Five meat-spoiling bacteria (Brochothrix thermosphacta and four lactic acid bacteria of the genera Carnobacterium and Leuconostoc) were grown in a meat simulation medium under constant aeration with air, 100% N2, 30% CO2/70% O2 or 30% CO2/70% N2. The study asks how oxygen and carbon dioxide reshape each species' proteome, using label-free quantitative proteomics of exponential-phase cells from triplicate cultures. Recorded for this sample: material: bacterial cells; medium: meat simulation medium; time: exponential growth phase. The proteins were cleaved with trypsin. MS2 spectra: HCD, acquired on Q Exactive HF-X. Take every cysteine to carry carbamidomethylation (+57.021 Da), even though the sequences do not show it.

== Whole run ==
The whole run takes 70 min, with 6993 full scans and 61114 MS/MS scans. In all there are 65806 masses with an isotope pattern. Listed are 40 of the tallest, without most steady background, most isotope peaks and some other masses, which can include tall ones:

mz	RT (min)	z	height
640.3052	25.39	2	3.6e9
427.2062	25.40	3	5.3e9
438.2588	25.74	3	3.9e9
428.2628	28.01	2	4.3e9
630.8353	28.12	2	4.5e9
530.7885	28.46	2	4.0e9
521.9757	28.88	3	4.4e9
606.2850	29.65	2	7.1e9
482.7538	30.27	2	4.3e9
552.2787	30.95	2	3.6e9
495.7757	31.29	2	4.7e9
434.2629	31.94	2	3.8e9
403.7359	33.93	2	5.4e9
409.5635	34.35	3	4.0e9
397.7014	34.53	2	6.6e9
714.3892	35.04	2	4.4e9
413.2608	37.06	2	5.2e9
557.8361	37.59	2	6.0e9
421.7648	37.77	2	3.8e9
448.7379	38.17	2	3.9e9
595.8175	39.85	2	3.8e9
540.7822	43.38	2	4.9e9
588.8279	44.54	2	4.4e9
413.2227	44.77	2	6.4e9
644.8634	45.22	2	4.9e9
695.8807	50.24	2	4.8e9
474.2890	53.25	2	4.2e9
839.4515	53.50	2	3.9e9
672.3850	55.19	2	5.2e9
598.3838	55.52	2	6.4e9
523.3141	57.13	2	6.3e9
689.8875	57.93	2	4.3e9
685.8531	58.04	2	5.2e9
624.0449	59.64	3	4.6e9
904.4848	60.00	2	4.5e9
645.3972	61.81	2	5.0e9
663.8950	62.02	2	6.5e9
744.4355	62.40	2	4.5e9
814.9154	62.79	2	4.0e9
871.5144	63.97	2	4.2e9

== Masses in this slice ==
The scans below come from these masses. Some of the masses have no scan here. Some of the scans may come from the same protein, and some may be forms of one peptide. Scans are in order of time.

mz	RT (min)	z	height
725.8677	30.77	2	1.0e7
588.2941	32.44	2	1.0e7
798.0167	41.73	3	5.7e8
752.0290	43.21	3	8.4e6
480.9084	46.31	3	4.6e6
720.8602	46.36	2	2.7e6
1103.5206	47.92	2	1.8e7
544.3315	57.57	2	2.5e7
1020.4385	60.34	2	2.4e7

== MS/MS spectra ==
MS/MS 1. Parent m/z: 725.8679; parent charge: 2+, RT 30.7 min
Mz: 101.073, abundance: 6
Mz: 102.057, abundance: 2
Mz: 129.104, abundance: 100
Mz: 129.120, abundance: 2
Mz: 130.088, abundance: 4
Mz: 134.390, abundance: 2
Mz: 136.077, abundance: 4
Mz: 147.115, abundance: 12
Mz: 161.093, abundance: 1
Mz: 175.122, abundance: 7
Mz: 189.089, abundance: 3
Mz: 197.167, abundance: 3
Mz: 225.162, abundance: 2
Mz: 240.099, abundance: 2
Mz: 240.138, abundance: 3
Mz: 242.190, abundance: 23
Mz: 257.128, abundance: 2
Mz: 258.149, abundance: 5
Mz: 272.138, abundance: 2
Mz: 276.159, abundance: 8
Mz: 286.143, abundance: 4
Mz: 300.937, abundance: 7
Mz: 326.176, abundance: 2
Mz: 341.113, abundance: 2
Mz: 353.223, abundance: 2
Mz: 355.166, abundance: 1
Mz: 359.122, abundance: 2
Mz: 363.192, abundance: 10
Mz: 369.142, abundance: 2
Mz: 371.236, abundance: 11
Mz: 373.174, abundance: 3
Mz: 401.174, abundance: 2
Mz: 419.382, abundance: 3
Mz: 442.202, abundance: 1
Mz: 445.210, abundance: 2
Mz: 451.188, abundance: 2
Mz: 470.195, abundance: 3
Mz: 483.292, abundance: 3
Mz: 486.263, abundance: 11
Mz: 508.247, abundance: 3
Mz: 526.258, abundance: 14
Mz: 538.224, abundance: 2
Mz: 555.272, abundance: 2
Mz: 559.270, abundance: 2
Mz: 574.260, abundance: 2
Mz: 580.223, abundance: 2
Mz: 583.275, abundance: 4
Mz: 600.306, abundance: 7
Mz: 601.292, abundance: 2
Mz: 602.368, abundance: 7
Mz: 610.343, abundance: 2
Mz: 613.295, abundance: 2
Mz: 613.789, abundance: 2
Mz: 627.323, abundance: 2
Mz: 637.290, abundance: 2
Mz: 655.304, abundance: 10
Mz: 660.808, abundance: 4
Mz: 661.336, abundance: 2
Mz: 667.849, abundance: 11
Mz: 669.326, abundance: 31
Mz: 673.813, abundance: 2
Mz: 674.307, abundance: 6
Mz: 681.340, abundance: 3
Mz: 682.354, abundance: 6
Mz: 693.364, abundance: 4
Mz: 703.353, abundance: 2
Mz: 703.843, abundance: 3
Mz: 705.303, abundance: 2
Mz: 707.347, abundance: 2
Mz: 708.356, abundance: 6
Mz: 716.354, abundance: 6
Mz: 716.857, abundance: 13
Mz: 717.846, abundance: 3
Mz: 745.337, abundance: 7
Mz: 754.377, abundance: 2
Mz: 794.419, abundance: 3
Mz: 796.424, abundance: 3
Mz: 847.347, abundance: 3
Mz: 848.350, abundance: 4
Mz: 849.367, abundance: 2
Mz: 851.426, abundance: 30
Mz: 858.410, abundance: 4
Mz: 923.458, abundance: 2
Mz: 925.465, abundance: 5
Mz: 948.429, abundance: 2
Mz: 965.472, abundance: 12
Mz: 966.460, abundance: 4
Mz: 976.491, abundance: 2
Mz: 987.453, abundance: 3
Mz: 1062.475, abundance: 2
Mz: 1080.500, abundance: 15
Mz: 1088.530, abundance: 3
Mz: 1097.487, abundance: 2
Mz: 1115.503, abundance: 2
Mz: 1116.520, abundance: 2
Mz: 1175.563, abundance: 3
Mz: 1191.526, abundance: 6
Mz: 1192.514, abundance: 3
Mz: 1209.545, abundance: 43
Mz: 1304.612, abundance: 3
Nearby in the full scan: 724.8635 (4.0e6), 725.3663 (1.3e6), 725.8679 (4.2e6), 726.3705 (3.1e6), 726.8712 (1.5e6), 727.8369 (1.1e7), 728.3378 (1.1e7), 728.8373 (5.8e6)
Interpreted peaks:
- 147.115: y1
- 276.159: y2
- 363.192: y3
- 526.258: y4
- 655.304: y5
- 754.377: y6
- 851.426: y7
- 965.472: y8
- 1080.500: y9
- 1209.545: y10
- 669.326: y11++
- 242.190: b2
- 371.236: b3
- 486.263: b4
- 600.306: b5
- 796.424: b7
- 1175.563: b10
- 1304.612: b11
- 129.104: y1-H2O
- 130.088: y1-NH3
- 258.149: y2-H2O
- 508.247: y4-H2O
- 637.290: y5-H2O
- 1191.526: y10-H2O
- 1192.514: y10-NH3
- 660.808: y11-NH3++
- 225.162: b2-NH3
- 353.223: b3-H2O
- 583.275: b5-NH3
- 716.857: precursor-H2O++
- 326.176: int(PVE)
- 355.166: int(KED-H2O)
- 373.174: int(KED)
- 102.057: imm(E)
- 136.077: imm(Y)
Top candidate: LKEDNPVEYSEK
Est. probability: 99%
Protein: Sugar ABC transporter substrate-binding protein (MX635_02780, A0A4R9CL12)

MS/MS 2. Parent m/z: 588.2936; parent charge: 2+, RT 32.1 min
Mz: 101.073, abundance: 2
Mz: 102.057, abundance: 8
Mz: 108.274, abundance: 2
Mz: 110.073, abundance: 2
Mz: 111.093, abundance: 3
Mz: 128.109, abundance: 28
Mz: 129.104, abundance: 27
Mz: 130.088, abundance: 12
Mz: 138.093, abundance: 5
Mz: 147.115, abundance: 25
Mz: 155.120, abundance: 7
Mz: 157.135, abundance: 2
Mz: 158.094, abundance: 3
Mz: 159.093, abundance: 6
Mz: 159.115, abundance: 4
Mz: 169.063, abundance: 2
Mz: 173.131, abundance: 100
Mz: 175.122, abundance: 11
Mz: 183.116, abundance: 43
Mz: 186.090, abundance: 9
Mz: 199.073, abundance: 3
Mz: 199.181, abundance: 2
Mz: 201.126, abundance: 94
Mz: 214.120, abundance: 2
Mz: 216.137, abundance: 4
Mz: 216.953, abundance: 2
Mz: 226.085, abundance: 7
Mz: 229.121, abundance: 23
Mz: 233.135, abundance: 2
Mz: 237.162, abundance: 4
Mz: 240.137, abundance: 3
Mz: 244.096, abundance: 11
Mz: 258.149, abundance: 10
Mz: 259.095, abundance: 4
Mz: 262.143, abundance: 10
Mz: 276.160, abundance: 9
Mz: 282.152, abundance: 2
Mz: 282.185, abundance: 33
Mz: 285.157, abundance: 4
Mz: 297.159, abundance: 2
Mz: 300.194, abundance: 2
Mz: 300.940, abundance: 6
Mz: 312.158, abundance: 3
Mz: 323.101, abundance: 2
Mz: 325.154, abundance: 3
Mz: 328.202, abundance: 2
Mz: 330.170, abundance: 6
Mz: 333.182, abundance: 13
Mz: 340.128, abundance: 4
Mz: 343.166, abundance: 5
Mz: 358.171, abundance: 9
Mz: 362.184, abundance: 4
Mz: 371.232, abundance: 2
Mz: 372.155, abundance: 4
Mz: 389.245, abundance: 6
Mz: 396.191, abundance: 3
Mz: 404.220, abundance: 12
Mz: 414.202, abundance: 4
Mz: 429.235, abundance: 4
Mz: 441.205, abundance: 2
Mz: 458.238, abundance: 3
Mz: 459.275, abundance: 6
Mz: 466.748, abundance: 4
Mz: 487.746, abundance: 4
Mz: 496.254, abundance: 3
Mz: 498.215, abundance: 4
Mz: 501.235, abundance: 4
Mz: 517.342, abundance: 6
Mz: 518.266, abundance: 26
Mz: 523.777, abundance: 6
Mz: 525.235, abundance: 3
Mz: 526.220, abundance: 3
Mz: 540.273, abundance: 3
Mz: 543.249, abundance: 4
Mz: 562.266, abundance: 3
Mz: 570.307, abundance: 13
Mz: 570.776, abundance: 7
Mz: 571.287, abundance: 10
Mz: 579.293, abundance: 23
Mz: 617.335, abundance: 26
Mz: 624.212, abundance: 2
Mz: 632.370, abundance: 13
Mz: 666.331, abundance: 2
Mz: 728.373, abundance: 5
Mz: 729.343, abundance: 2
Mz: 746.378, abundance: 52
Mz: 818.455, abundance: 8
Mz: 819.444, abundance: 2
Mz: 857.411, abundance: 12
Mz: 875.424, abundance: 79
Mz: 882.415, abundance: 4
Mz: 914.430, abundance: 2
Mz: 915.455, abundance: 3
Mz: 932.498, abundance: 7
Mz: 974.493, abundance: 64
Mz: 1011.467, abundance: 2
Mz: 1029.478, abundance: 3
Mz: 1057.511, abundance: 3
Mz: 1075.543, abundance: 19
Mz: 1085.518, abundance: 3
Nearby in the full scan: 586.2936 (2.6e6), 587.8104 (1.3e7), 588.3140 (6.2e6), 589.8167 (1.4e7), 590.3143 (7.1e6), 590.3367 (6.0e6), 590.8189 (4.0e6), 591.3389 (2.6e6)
Interpreted peaks:
- 147.115: y1
- 276.160: y2
- 389.245: y3
- 517.342: y4
- 632.370: y5
- 818.455: y6
- 932.498: y7
- 466.748: y7++
- 523.777: y8++
- 244.096: b2
- 1029.478: b8
- 129.104: y1-H2O
- 130.088: y1-NH3
- 258.149: y2-H2O
- 371.232: y3-H2O
- 458.238: y7-NH3++
- 226.085: b2-H2O
- 340.128: b3-H2O
- 882.415: b7-H2O
- 1011.467: b8-H2O
- 102.057: a1
- 579.293: precursor-H2O++
- 159.093: imm(W)
Top candidate: ENNWDKIEK
Est. probability: 90%
Protein: Sugar ABC transporter substrate-binding protein (MX635_02780, A0A4R9CL12)

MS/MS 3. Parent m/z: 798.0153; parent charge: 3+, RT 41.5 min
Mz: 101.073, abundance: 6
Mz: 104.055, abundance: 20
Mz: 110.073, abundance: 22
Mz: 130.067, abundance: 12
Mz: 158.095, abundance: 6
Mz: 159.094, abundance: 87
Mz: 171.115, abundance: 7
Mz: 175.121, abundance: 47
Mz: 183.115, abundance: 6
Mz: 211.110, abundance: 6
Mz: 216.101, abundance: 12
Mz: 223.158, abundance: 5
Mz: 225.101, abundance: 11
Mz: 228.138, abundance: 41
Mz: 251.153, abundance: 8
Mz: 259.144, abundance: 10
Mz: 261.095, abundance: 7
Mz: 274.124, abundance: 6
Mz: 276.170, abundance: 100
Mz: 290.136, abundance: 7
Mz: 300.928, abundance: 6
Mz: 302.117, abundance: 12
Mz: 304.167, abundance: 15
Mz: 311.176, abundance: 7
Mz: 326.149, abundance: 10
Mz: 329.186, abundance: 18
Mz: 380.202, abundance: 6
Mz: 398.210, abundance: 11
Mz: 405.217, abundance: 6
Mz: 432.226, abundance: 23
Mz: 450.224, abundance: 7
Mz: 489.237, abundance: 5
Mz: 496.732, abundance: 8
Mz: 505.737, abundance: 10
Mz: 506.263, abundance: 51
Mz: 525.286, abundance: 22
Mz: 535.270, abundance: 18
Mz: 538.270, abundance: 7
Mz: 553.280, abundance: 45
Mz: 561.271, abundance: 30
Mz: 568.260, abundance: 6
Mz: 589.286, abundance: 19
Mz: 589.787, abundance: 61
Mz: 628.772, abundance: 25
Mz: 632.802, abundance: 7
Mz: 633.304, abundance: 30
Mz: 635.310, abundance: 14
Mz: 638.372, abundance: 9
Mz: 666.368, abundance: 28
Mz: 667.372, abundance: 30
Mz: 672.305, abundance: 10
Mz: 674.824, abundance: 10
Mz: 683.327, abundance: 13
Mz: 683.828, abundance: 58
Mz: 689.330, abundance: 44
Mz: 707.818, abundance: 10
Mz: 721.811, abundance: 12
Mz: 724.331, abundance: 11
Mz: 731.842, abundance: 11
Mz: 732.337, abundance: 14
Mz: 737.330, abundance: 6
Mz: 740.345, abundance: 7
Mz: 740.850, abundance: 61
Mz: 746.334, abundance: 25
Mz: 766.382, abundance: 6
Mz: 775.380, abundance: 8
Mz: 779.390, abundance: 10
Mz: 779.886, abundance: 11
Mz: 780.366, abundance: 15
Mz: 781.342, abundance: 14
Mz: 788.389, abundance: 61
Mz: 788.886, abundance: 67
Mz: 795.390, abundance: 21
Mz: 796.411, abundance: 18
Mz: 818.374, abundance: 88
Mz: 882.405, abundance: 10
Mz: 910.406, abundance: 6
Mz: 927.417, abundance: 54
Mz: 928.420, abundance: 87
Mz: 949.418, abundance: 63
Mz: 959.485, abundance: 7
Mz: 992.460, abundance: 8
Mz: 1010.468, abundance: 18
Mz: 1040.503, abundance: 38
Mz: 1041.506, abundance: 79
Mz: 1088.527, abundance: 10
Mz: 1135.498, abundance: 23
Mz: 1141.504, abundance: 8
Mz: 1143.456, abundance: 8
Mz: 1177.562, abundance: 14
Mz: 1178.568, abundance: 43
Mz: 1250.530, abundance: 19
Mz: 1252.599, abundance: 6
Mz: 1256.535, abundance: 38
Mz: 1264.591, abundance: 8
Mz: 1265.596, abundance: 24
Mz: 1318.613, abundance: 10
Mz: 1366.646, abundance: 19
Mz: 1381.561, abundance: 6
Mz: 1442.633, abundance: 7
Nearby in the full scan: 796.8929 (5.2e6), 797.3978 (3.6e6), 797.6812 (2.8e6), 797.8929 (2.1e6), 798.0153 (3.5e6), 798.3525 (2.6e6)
Interpreted peaks: nothing assigned
Top candidate: unassigned

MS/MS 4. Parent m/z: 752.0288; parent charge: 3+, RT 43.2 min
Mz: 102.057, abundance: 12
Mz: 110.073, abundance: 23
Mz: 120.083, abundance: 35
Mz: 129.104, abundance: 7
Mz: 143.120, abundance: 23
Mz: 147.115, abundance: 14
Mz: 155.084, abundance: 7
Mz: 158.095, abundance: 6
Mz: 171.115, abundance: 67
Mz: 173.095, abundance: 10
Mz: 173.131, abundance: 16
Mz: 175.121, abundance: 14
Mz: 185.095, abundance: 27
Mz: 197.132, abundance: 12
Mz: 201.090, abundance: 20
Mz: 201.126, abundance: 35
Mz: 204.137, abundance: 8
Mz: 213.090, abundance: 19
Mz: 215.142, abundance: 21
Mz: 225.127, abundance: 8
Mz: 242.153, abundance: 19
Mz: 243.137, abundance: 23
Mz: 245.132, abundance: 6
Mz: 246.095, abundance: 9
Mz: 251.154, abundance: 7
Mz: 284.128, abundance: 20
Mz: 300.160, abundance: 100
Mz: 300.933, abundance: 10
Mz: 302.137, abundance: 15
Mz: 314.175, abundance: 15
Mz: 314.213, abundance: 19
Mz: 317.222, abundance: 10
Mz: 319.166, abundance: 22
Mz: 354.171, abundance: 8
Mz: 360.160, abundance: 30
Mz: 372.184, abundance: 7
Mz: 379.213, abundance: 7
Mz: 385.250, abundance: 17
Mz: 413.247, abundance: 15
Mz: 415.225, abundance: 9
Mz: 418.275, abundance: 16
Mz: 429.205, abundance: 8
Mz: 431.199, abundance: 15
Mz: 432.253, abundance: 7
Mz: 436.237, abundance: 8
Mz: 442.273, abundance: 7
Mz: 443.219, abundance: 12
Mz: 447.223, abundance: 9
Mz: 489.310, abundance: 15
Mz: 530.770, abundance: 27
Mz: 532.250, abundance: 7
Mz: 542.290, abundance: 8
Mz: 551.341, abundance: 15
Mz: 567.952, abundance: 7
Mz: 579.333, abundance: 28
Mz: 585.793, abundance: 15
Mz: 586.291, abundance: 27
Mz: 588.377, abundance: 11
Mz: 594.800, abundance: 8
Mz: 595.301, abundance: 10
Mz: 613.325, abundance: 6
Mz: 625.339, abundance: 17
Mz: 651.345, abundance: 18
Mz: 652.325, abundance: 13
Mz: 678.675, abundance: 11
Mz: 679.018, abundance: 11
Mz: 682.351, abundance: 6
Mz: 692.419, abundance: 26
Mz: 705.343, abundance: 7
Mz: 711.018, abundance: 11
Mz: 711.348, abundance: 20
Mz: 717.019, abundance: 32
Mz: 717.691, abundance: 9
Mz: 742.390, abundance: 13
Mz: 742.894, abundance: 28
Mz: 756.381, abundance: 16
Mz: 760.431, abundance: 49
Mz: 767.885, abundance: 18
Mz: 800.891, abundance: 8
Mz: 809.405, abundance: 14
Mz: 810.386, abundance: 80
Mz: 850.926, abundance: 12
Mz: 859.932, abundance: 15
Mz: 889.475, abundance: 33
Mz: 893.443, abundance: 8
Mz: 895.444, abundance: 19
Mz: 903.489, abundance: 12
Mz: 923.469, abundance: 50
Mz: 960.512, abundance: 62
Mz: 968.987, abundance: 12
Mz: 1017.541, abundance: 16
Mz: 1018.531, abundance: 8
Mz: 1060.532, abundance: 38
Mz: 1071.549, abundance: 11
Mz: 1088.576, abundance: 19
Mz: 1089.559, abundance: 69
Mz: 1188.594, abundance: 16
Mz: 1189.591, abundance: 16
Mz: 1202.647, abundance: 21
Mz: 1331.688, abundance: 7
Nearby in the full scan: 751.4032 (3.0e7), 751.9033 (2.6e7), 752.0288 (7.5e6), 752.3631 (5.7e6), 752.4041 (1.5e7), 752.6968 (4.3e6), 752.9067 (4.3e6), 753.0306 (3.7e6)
Interpreted peaks: nothing assigned
Top candidate: unknown

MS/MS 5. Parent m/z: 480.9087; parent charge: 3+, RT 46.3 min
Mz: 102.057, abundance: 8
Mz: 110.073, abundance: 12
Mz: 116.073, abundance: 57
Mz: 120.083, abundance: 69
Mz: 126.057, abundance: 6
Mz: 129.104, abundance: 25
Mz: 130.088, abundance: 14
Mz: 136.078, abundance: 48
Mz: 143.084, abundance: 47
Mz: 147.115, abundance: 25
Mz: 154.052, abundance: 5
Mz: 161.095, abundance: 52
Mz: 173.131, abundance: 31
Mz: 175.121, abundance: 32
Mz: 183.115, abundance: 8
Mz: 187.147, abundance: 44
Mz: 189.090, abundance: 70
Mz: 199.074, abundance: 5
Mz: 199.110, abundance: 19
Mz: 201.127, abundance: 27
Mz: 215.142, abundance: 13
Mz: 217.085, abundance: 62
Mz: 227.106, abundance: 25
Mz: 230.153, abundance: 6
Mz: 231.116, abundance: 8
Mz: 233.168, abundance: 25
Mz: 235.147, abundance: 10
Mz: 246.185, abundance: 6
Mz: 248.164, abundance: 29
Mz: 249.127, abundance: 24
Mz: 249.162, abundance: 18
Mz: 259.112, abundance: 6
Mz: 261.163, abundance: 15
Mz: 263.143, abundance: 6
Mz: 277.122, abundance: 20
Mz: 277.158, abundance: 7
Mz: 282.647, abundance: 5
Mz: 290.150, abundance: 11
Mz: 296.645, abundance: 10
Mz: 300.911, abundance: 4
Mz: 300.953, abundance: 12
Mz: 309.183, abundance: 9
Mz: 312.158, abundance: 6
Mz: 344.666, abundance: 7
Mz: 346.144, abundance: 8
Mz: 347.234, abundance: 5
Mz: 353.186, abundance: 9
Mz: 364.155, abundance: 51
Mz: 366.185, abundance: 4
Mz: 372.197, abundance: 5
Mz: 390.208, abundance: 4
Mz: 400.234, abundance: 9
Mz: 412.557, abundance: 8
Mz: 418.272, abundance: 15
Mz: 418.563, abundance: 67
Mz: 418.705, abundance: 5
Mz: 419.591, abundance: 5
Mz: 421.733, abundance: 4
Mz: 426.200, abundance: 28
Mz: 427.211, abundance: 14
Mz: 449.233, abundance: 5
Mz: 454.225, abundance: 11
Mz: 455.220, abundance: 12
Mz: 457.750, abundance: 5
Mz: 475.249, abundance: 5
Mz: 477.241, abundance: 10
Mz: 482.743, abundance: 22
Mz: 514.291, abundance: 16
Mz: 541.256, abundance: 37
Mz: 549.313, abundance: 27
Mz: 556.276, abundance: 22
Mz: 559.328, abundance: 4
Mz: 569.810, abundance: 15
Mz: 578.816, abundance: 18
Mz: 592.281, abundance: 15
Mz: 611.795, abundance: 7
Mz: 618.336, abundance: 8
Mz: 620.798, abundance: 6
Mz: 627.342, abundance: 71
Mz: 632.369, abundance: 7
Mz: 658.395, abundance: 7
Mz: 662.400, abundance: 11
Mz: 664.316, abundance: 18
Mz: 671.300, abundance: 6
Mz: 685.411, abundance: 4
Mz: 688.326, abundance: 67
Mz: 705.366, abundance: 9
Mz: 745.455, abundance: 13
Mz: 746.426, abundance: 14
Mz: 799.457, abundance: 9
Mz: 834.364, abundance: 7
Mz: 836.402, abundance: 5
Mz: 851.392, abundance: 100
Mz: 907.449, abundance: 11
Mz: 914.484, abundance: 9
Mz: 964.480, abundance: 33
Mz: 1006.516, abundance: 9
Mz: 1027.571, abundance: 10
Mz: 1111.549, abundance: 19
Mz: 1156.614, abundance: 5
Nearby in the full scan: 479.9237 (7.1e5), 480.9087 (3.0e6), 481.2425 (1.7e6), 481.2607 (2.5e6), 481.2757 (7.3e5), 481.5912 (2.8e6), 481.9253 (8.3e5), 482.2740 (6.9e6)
Interpreted peaks:
- 175.121: y1
- 290.150: y2
- 427.211: y3
- 541.256: y4
- 688.326: y5
- 344.666: y5++
- 851.392: y6
- 426.200: y6++
- 964.480: y7
- 482.743: y7++
- 1111.549: y8
- 556.276: y8++
- 620.798: y9++
- 664.316: y10++
- 201.127: b2
- 477.241: b4
- 671.300: y5-NH3
- 834.364: y6-NH3
- 611.795: y9-H2O++
- 183.115: b2-H2O
- 312.158: b3-H2O
- 173.131: a2
- 346.144: int(SEF-H2O)
- 364.155: int(SEF)
- 372.197: int(EFL-H2O)
- 390.208: int(EFL)
- 102.057: imm(E)
- 110.073: imm(H)
- 120.083: imm(F)
- 136.078: imm(Y)
Top candidate: ISEFLYFNHDR
Est. probability: 99%
Protein: Sugar ABC transporter substrate-binding protein (MX635_02780, A0A4R9CL12)
Probably mixed in: STPELDHLMAVTK/3 at m/z 481.26, with y1 147.115, b2 189.090, y2 248.164, y3 347.234, y4 418.272, y5 549.313, y6 662.400, y7 799.457, y8 914.484, y9 1027.571, y10 1156.614

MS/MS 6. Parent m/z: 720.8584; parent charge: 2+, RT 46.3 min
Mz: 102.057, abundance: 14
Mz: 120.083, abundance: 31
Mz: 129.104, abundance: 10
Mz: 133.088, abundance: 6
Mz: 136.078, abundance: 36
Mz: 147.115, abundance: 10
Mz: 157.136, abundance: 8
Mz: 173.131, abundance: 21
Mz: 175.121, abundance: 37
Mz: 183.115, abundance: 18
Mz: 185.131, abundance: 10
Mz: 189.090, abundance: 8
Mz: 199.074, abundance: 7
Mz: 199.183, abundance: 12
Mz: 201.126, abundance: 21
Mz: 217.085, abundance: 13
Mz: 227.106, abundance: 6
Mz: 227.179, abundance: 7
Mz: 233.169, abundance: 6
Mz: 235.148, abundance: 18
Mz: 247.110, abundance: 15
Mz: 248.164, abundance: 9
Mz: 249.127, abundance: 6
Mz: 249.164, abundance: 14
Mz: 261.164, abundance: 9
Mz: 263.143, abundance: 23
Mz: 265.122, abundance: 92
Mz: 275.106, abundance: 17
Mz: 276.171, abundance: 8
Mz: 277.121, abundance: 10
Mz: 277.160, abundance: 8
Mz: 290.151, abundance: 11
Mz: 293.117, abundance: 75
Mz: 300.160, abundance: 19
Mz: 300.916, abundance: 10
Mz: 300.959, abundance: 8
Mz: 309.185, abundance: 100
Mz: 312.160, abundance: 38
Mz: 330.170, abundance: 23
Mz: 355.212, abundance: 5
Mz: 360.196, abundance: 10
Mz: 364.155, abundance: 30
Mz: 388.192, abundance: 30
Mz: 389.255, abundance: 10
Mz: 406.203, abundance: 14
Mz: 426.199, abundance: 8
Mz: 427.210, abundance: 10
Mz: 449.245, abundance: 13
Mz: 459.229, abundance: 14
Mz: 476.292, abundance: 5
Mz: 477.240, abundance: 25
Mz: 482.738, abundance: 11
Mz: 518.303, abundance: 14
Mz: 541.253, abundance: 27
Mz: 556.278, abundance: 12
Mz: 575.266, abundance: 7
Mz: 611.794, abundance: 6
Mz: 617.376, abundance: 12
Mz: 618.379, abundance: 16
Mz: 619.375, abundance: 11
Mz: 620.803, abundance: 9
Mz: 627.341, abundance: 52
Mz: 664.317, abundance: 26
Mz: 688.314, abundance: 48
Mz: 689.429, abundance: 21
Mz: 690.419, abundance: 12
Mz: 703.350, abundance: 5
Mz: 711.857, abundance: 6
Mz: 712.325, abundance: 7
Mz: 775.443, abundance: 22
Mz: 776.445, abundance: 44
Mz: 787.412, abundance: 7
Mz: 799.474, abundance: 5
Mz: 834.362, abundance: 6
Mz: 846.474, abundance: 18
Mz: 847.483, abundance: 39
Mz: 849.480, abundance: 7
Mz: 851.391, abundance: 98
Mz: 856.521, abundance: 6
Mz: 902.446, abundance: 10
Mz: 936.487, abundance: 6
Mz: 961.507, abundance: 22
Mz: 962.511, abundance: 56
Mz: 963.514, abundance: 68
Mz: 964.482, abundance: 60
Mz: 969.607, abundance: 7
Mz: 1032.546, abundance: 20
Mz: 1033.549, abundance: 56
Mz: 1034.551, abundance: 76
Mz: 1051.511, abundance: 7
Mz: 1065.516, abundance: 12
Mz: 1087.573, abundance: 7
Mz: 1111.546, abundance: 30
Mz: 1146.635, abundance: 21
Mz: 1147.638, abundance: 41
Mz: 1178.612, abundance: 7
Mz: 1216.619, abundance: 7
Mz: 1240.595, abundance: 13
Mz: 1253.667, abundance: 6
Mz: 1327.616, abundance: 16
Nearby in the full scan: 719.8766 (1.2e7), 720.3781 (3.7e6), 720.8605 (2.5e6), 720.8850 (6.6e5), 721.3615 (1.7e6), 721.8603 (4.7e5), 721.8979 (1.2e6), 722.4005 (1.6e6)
The same neutral mass as scan 5, in a different charge state and at about the same time. Recurring here: scan 5's y6, y6++, y7, y7++, y8, y8++, y9++ and y10++.
Interpreted peaks:
- 175.121: y1
- 290.151: y2
- 427.210: y3
- 541.253: y4
- 851.391: y6
- 426.199: y6++
- 964.482: y7
- 482.738: y7++
- 1111.546: y8
- 556.278: y8++
- 1240.595: y9
- 620.803: y9++
- 1327.616: y10
- 664.317: y10++
- 201.126: b2
- 330.170: b3
- 477.240: b4
- 834.362: y6-NH3
- 611.794: y9-H2O++
- 183.115: b2-H2O
- 312.160: b3-H2O
- 459.229: b4-H2O
- 173.131: a2
- 449.245: a4
- 711.857: precursor-H2O++
- 364.155: int(SEF)
- 102.057: imm(E)
- 120.083: imm(F)
- 136.078: imm(Y)
Top candidate: ISEFLYFNHDR
Est. probability: 99%
Protein: Sugar ABC transporter substrate-binding protein (MX635_02780, A0A4R9CL12)
Probably mixed in: EYLADASAVELTR/2 at m/z 719.38, with y2 276.171, b2 293.117, y3 389.255, b3 406.203, y4 518.303, y7 775.443, y8 846.474, y9 961.507, y10 1032.546

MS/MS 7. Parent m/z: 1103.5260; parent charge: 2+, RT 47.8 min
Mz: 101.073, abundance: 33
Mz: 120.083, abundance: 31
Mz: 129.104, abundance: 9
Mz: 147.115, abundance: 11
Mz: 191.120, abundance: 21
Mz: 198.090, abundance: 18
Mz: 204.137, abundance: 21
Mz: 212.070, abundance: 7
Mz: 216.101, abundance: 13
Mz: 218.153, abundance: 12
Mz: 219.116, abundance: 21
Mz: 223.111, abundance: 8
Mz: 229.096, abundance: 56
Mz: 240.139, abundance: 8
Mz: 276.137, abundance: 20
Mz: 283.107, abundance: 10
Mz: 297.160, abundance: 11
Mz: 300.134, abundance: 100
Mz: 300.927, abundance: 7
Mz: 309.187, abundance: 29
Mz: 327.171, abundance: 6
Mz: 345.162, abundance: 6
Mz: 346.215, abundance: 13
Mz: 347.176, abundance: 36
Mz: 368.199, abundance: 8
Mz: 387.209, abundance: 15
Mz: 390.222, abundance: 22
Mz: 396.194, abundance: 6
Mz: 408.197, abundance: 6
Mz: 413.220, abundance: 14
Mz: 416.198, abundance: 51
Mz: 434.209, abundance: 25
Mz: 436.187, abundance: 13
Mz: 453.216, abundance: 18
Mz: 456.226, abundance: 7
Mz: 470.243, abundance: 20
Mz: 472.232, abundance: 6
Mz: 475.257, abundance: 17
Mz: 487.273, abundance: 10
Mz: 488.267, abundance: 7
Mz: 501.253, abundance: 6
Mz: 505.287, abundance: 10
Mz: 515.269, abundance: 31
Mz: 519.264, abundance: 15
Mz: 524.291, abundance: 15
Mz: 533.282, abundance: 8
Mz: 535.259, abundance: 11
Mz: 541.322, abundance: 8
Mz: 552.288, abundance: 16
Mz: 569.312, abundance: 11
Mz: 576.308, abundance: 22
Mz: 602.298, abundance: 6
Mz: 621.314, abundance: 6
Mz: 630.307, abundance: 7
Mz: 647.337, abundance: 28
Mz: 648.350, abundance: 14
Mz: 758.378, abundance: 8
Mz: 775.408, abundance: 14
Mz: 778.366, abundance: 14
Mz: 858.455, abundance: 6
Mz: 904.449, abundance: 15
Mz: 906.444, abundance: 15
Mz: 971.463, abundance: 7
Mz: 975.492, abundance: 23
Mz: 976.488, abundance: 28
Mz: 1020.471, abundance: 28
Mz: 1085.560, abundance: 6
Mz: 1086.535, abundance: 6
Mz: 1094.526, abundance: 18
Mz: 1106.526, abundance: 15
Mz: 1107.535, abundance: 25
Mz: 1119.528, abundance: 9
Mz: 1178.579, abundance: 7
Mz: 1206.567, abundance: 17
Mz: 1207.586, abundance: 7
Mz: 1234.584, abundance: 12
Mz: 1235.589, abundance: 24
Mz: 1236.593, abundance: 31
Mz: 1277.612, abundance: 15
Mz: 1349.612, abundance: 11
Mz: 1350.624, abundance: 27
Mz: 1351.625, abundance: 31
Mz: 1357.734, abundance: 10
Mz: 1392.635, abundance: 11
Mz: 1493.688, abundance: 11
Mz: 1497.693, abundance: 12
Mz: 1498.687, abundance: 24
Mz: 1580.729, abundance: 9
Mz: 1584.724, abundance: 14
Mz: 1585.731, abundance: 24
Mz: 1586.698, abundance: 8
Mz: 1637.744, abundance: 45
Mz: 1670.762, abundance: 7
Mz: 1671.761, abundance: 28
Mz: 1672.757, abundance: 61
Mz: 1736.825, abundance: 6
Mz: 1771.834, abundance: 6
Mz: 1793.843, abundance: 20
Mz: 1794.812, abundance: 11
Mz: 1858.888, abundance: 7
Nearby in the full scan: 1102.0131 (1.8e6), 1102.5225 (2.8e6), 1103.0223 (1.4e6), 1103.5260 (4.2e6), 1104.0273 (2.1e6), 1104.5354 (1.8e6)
Interpreted peaks:
- 147.115: y1
- 204.137: y2
- 390.222: y3
- 519.264: y4
- 778.366: y6
- 1020.471: y8
- 1206.567: y10
- 1277.612: y11
- 1392.635: y12
- 1493.688: y13
- 1580.729: y14
- 1637.744: y15
- 1736.825: y16
- 1793.843: y17
- 229.096: b2
- 300.134: b3
- 413.220: b4
- 470.243: b5
- 569.312: b6
- 129.104: y1-H2O
- 501.253: y4-H2O
- 630.307: y11-H2O++
- 212.070: b2-NH3
- 283.107: b3-NH3
- 396.194: b4-NH3
- 453.216: b5-NH3
- 552.288: b6-NH3
- 1670.762: b17-NH3
- 1094.526: precursor-H2O++
- 101.073: imm(Q)
Top candidate: NNALGVGSTDASVNQMQEWGK
Est. probability: 99%
Protein: Sugar ABC transporter substrate-binding protein (MX635_02780, A0A4R9CL12)

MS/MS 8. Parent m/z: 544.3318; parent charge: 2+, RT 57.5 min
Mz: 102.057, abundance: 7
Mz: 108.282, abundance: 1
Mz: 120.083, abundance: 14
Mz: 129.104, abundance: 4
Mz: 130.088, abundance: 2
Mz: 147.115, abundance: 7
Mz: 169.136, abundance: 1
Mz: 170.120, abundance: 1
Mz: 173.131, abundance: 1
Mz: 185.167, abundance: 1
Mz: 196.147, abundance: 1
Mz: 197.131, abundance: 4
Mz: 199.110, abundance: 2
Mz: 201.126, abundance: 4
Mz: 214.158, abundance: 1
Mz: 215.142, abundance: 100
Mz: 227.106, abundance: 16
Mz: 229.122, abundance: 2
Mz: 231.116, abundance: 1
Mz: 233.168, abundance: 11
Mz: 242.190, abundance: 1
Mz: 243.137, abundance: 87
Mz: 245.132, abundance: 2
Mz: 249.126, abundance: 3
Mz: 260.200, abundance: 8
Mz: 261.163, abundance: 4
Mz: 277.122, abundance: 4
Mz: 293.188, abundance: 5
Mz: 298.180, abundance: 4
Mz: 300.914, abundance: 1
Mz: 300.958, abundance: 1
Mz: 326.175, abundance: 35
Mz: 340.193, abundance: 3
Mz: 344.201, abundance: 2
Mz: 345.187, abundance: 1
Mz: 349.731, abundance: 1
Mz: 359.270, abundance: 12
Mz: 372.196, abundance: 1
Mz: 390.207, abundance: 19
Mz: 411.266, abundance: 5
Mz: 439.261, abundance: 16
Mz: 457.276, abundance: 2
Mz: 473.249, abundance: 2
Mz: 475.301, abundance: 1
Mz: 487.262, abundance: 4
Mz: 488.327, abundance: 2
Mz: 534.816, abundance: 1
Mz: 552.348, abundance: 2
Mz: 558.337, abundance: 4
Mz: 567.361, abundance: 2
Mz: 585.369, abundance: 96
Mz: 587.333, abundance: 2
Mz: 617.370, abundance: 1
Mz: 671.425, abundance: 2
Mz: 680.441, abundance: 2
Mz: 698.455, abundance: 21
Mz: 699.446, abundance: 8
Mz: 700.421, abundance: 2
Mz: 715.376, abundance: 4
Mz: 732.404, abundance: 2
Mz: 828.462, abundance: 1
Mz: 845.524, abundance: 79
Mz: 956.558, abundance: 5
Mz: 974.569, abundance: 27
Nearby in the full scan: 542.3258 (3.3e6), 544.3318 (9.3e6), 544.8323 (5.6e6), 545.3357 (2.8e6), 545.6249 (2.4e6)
Interpreted peaks:
- 147.115: y1
- 260.200: y2
- 359.270: y3
- 585.369: y5
- 293.188: y5++
- 698.455: y6
- 349.731: y6++
- 845.524: y7
- 974.569: y8
- 243.137: b2
- 390.207: b3
- 828.462: b7
- 129.104: y1-H2O
- 130.088: y1-NH3
- 242.190: y2-H2O
- 567.361: y5-H2O
- 680.441: y6-H2O
- 956.558: y8-H2O
- 372.196: b3-H2O
- 215.142: a2
- 199.110: int(PE-CO)
- 201.126: int(EV-CO)
- 227.106: int(PE)
- 229.122: int(EV)
- 233.168: int(FL-CO)
- 249.126: int(EF-CO)
- 261.163: int(FL)
- 277.122: int(EF)
- 326.175: int(PEV)
- 340.193: int(LPE)
- 439.261: int(LPEV)
- 487.262: int(EFLP)
- 102.057: imm(E)
- 120.083: imm(F)
Top candidate: IEFLPEVLK
Est. probability: 99%
Protein: Sugar ABC transporter substrate-binding protein (MX635_02780, A0A4R9CL12)

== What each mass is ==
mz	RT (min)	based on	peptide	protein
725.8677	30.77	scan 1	LKEDNPVEYSEK	Sugar ABC transporter substrate-binding protein (A0A4R9CL12)
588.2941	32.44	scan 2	ENNWDKIEK	Sugar ABC transporter substrate-binding protein (A0A4R9CL12)
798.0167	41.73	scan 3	unlabelled	-
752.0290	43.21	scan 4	unlabelled	-
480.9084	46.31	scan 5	ISEFLYFNHDR	Sugar ABC transporter substrate-binding protein (A0A4R9CL12)
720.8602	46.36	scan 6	ISEFLYFNHDR	Sugar ABC transporter substrate-binding protein (A0A4R9CL12)
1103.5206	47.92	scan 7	NNALGVGSTDASVNQMQEWGK	Sugar ABC transporter substrate-binding protein (A0A4R9CL12)
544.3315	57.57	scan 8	IEFLPEVLK	Sugar ABC transporter substrate-binding protein (A0A4R9CL12)
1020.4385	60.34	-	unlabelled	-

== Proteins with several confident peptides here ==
- Scans 1, 2, 5, 6, 7 and 8: 5 peptides of Sugar ABC transporter substrate-binding protein (MX635_02780, A0A4R9CL12). These scans cover residues 400-420, 423-454 and 514-522 of its 539 residues.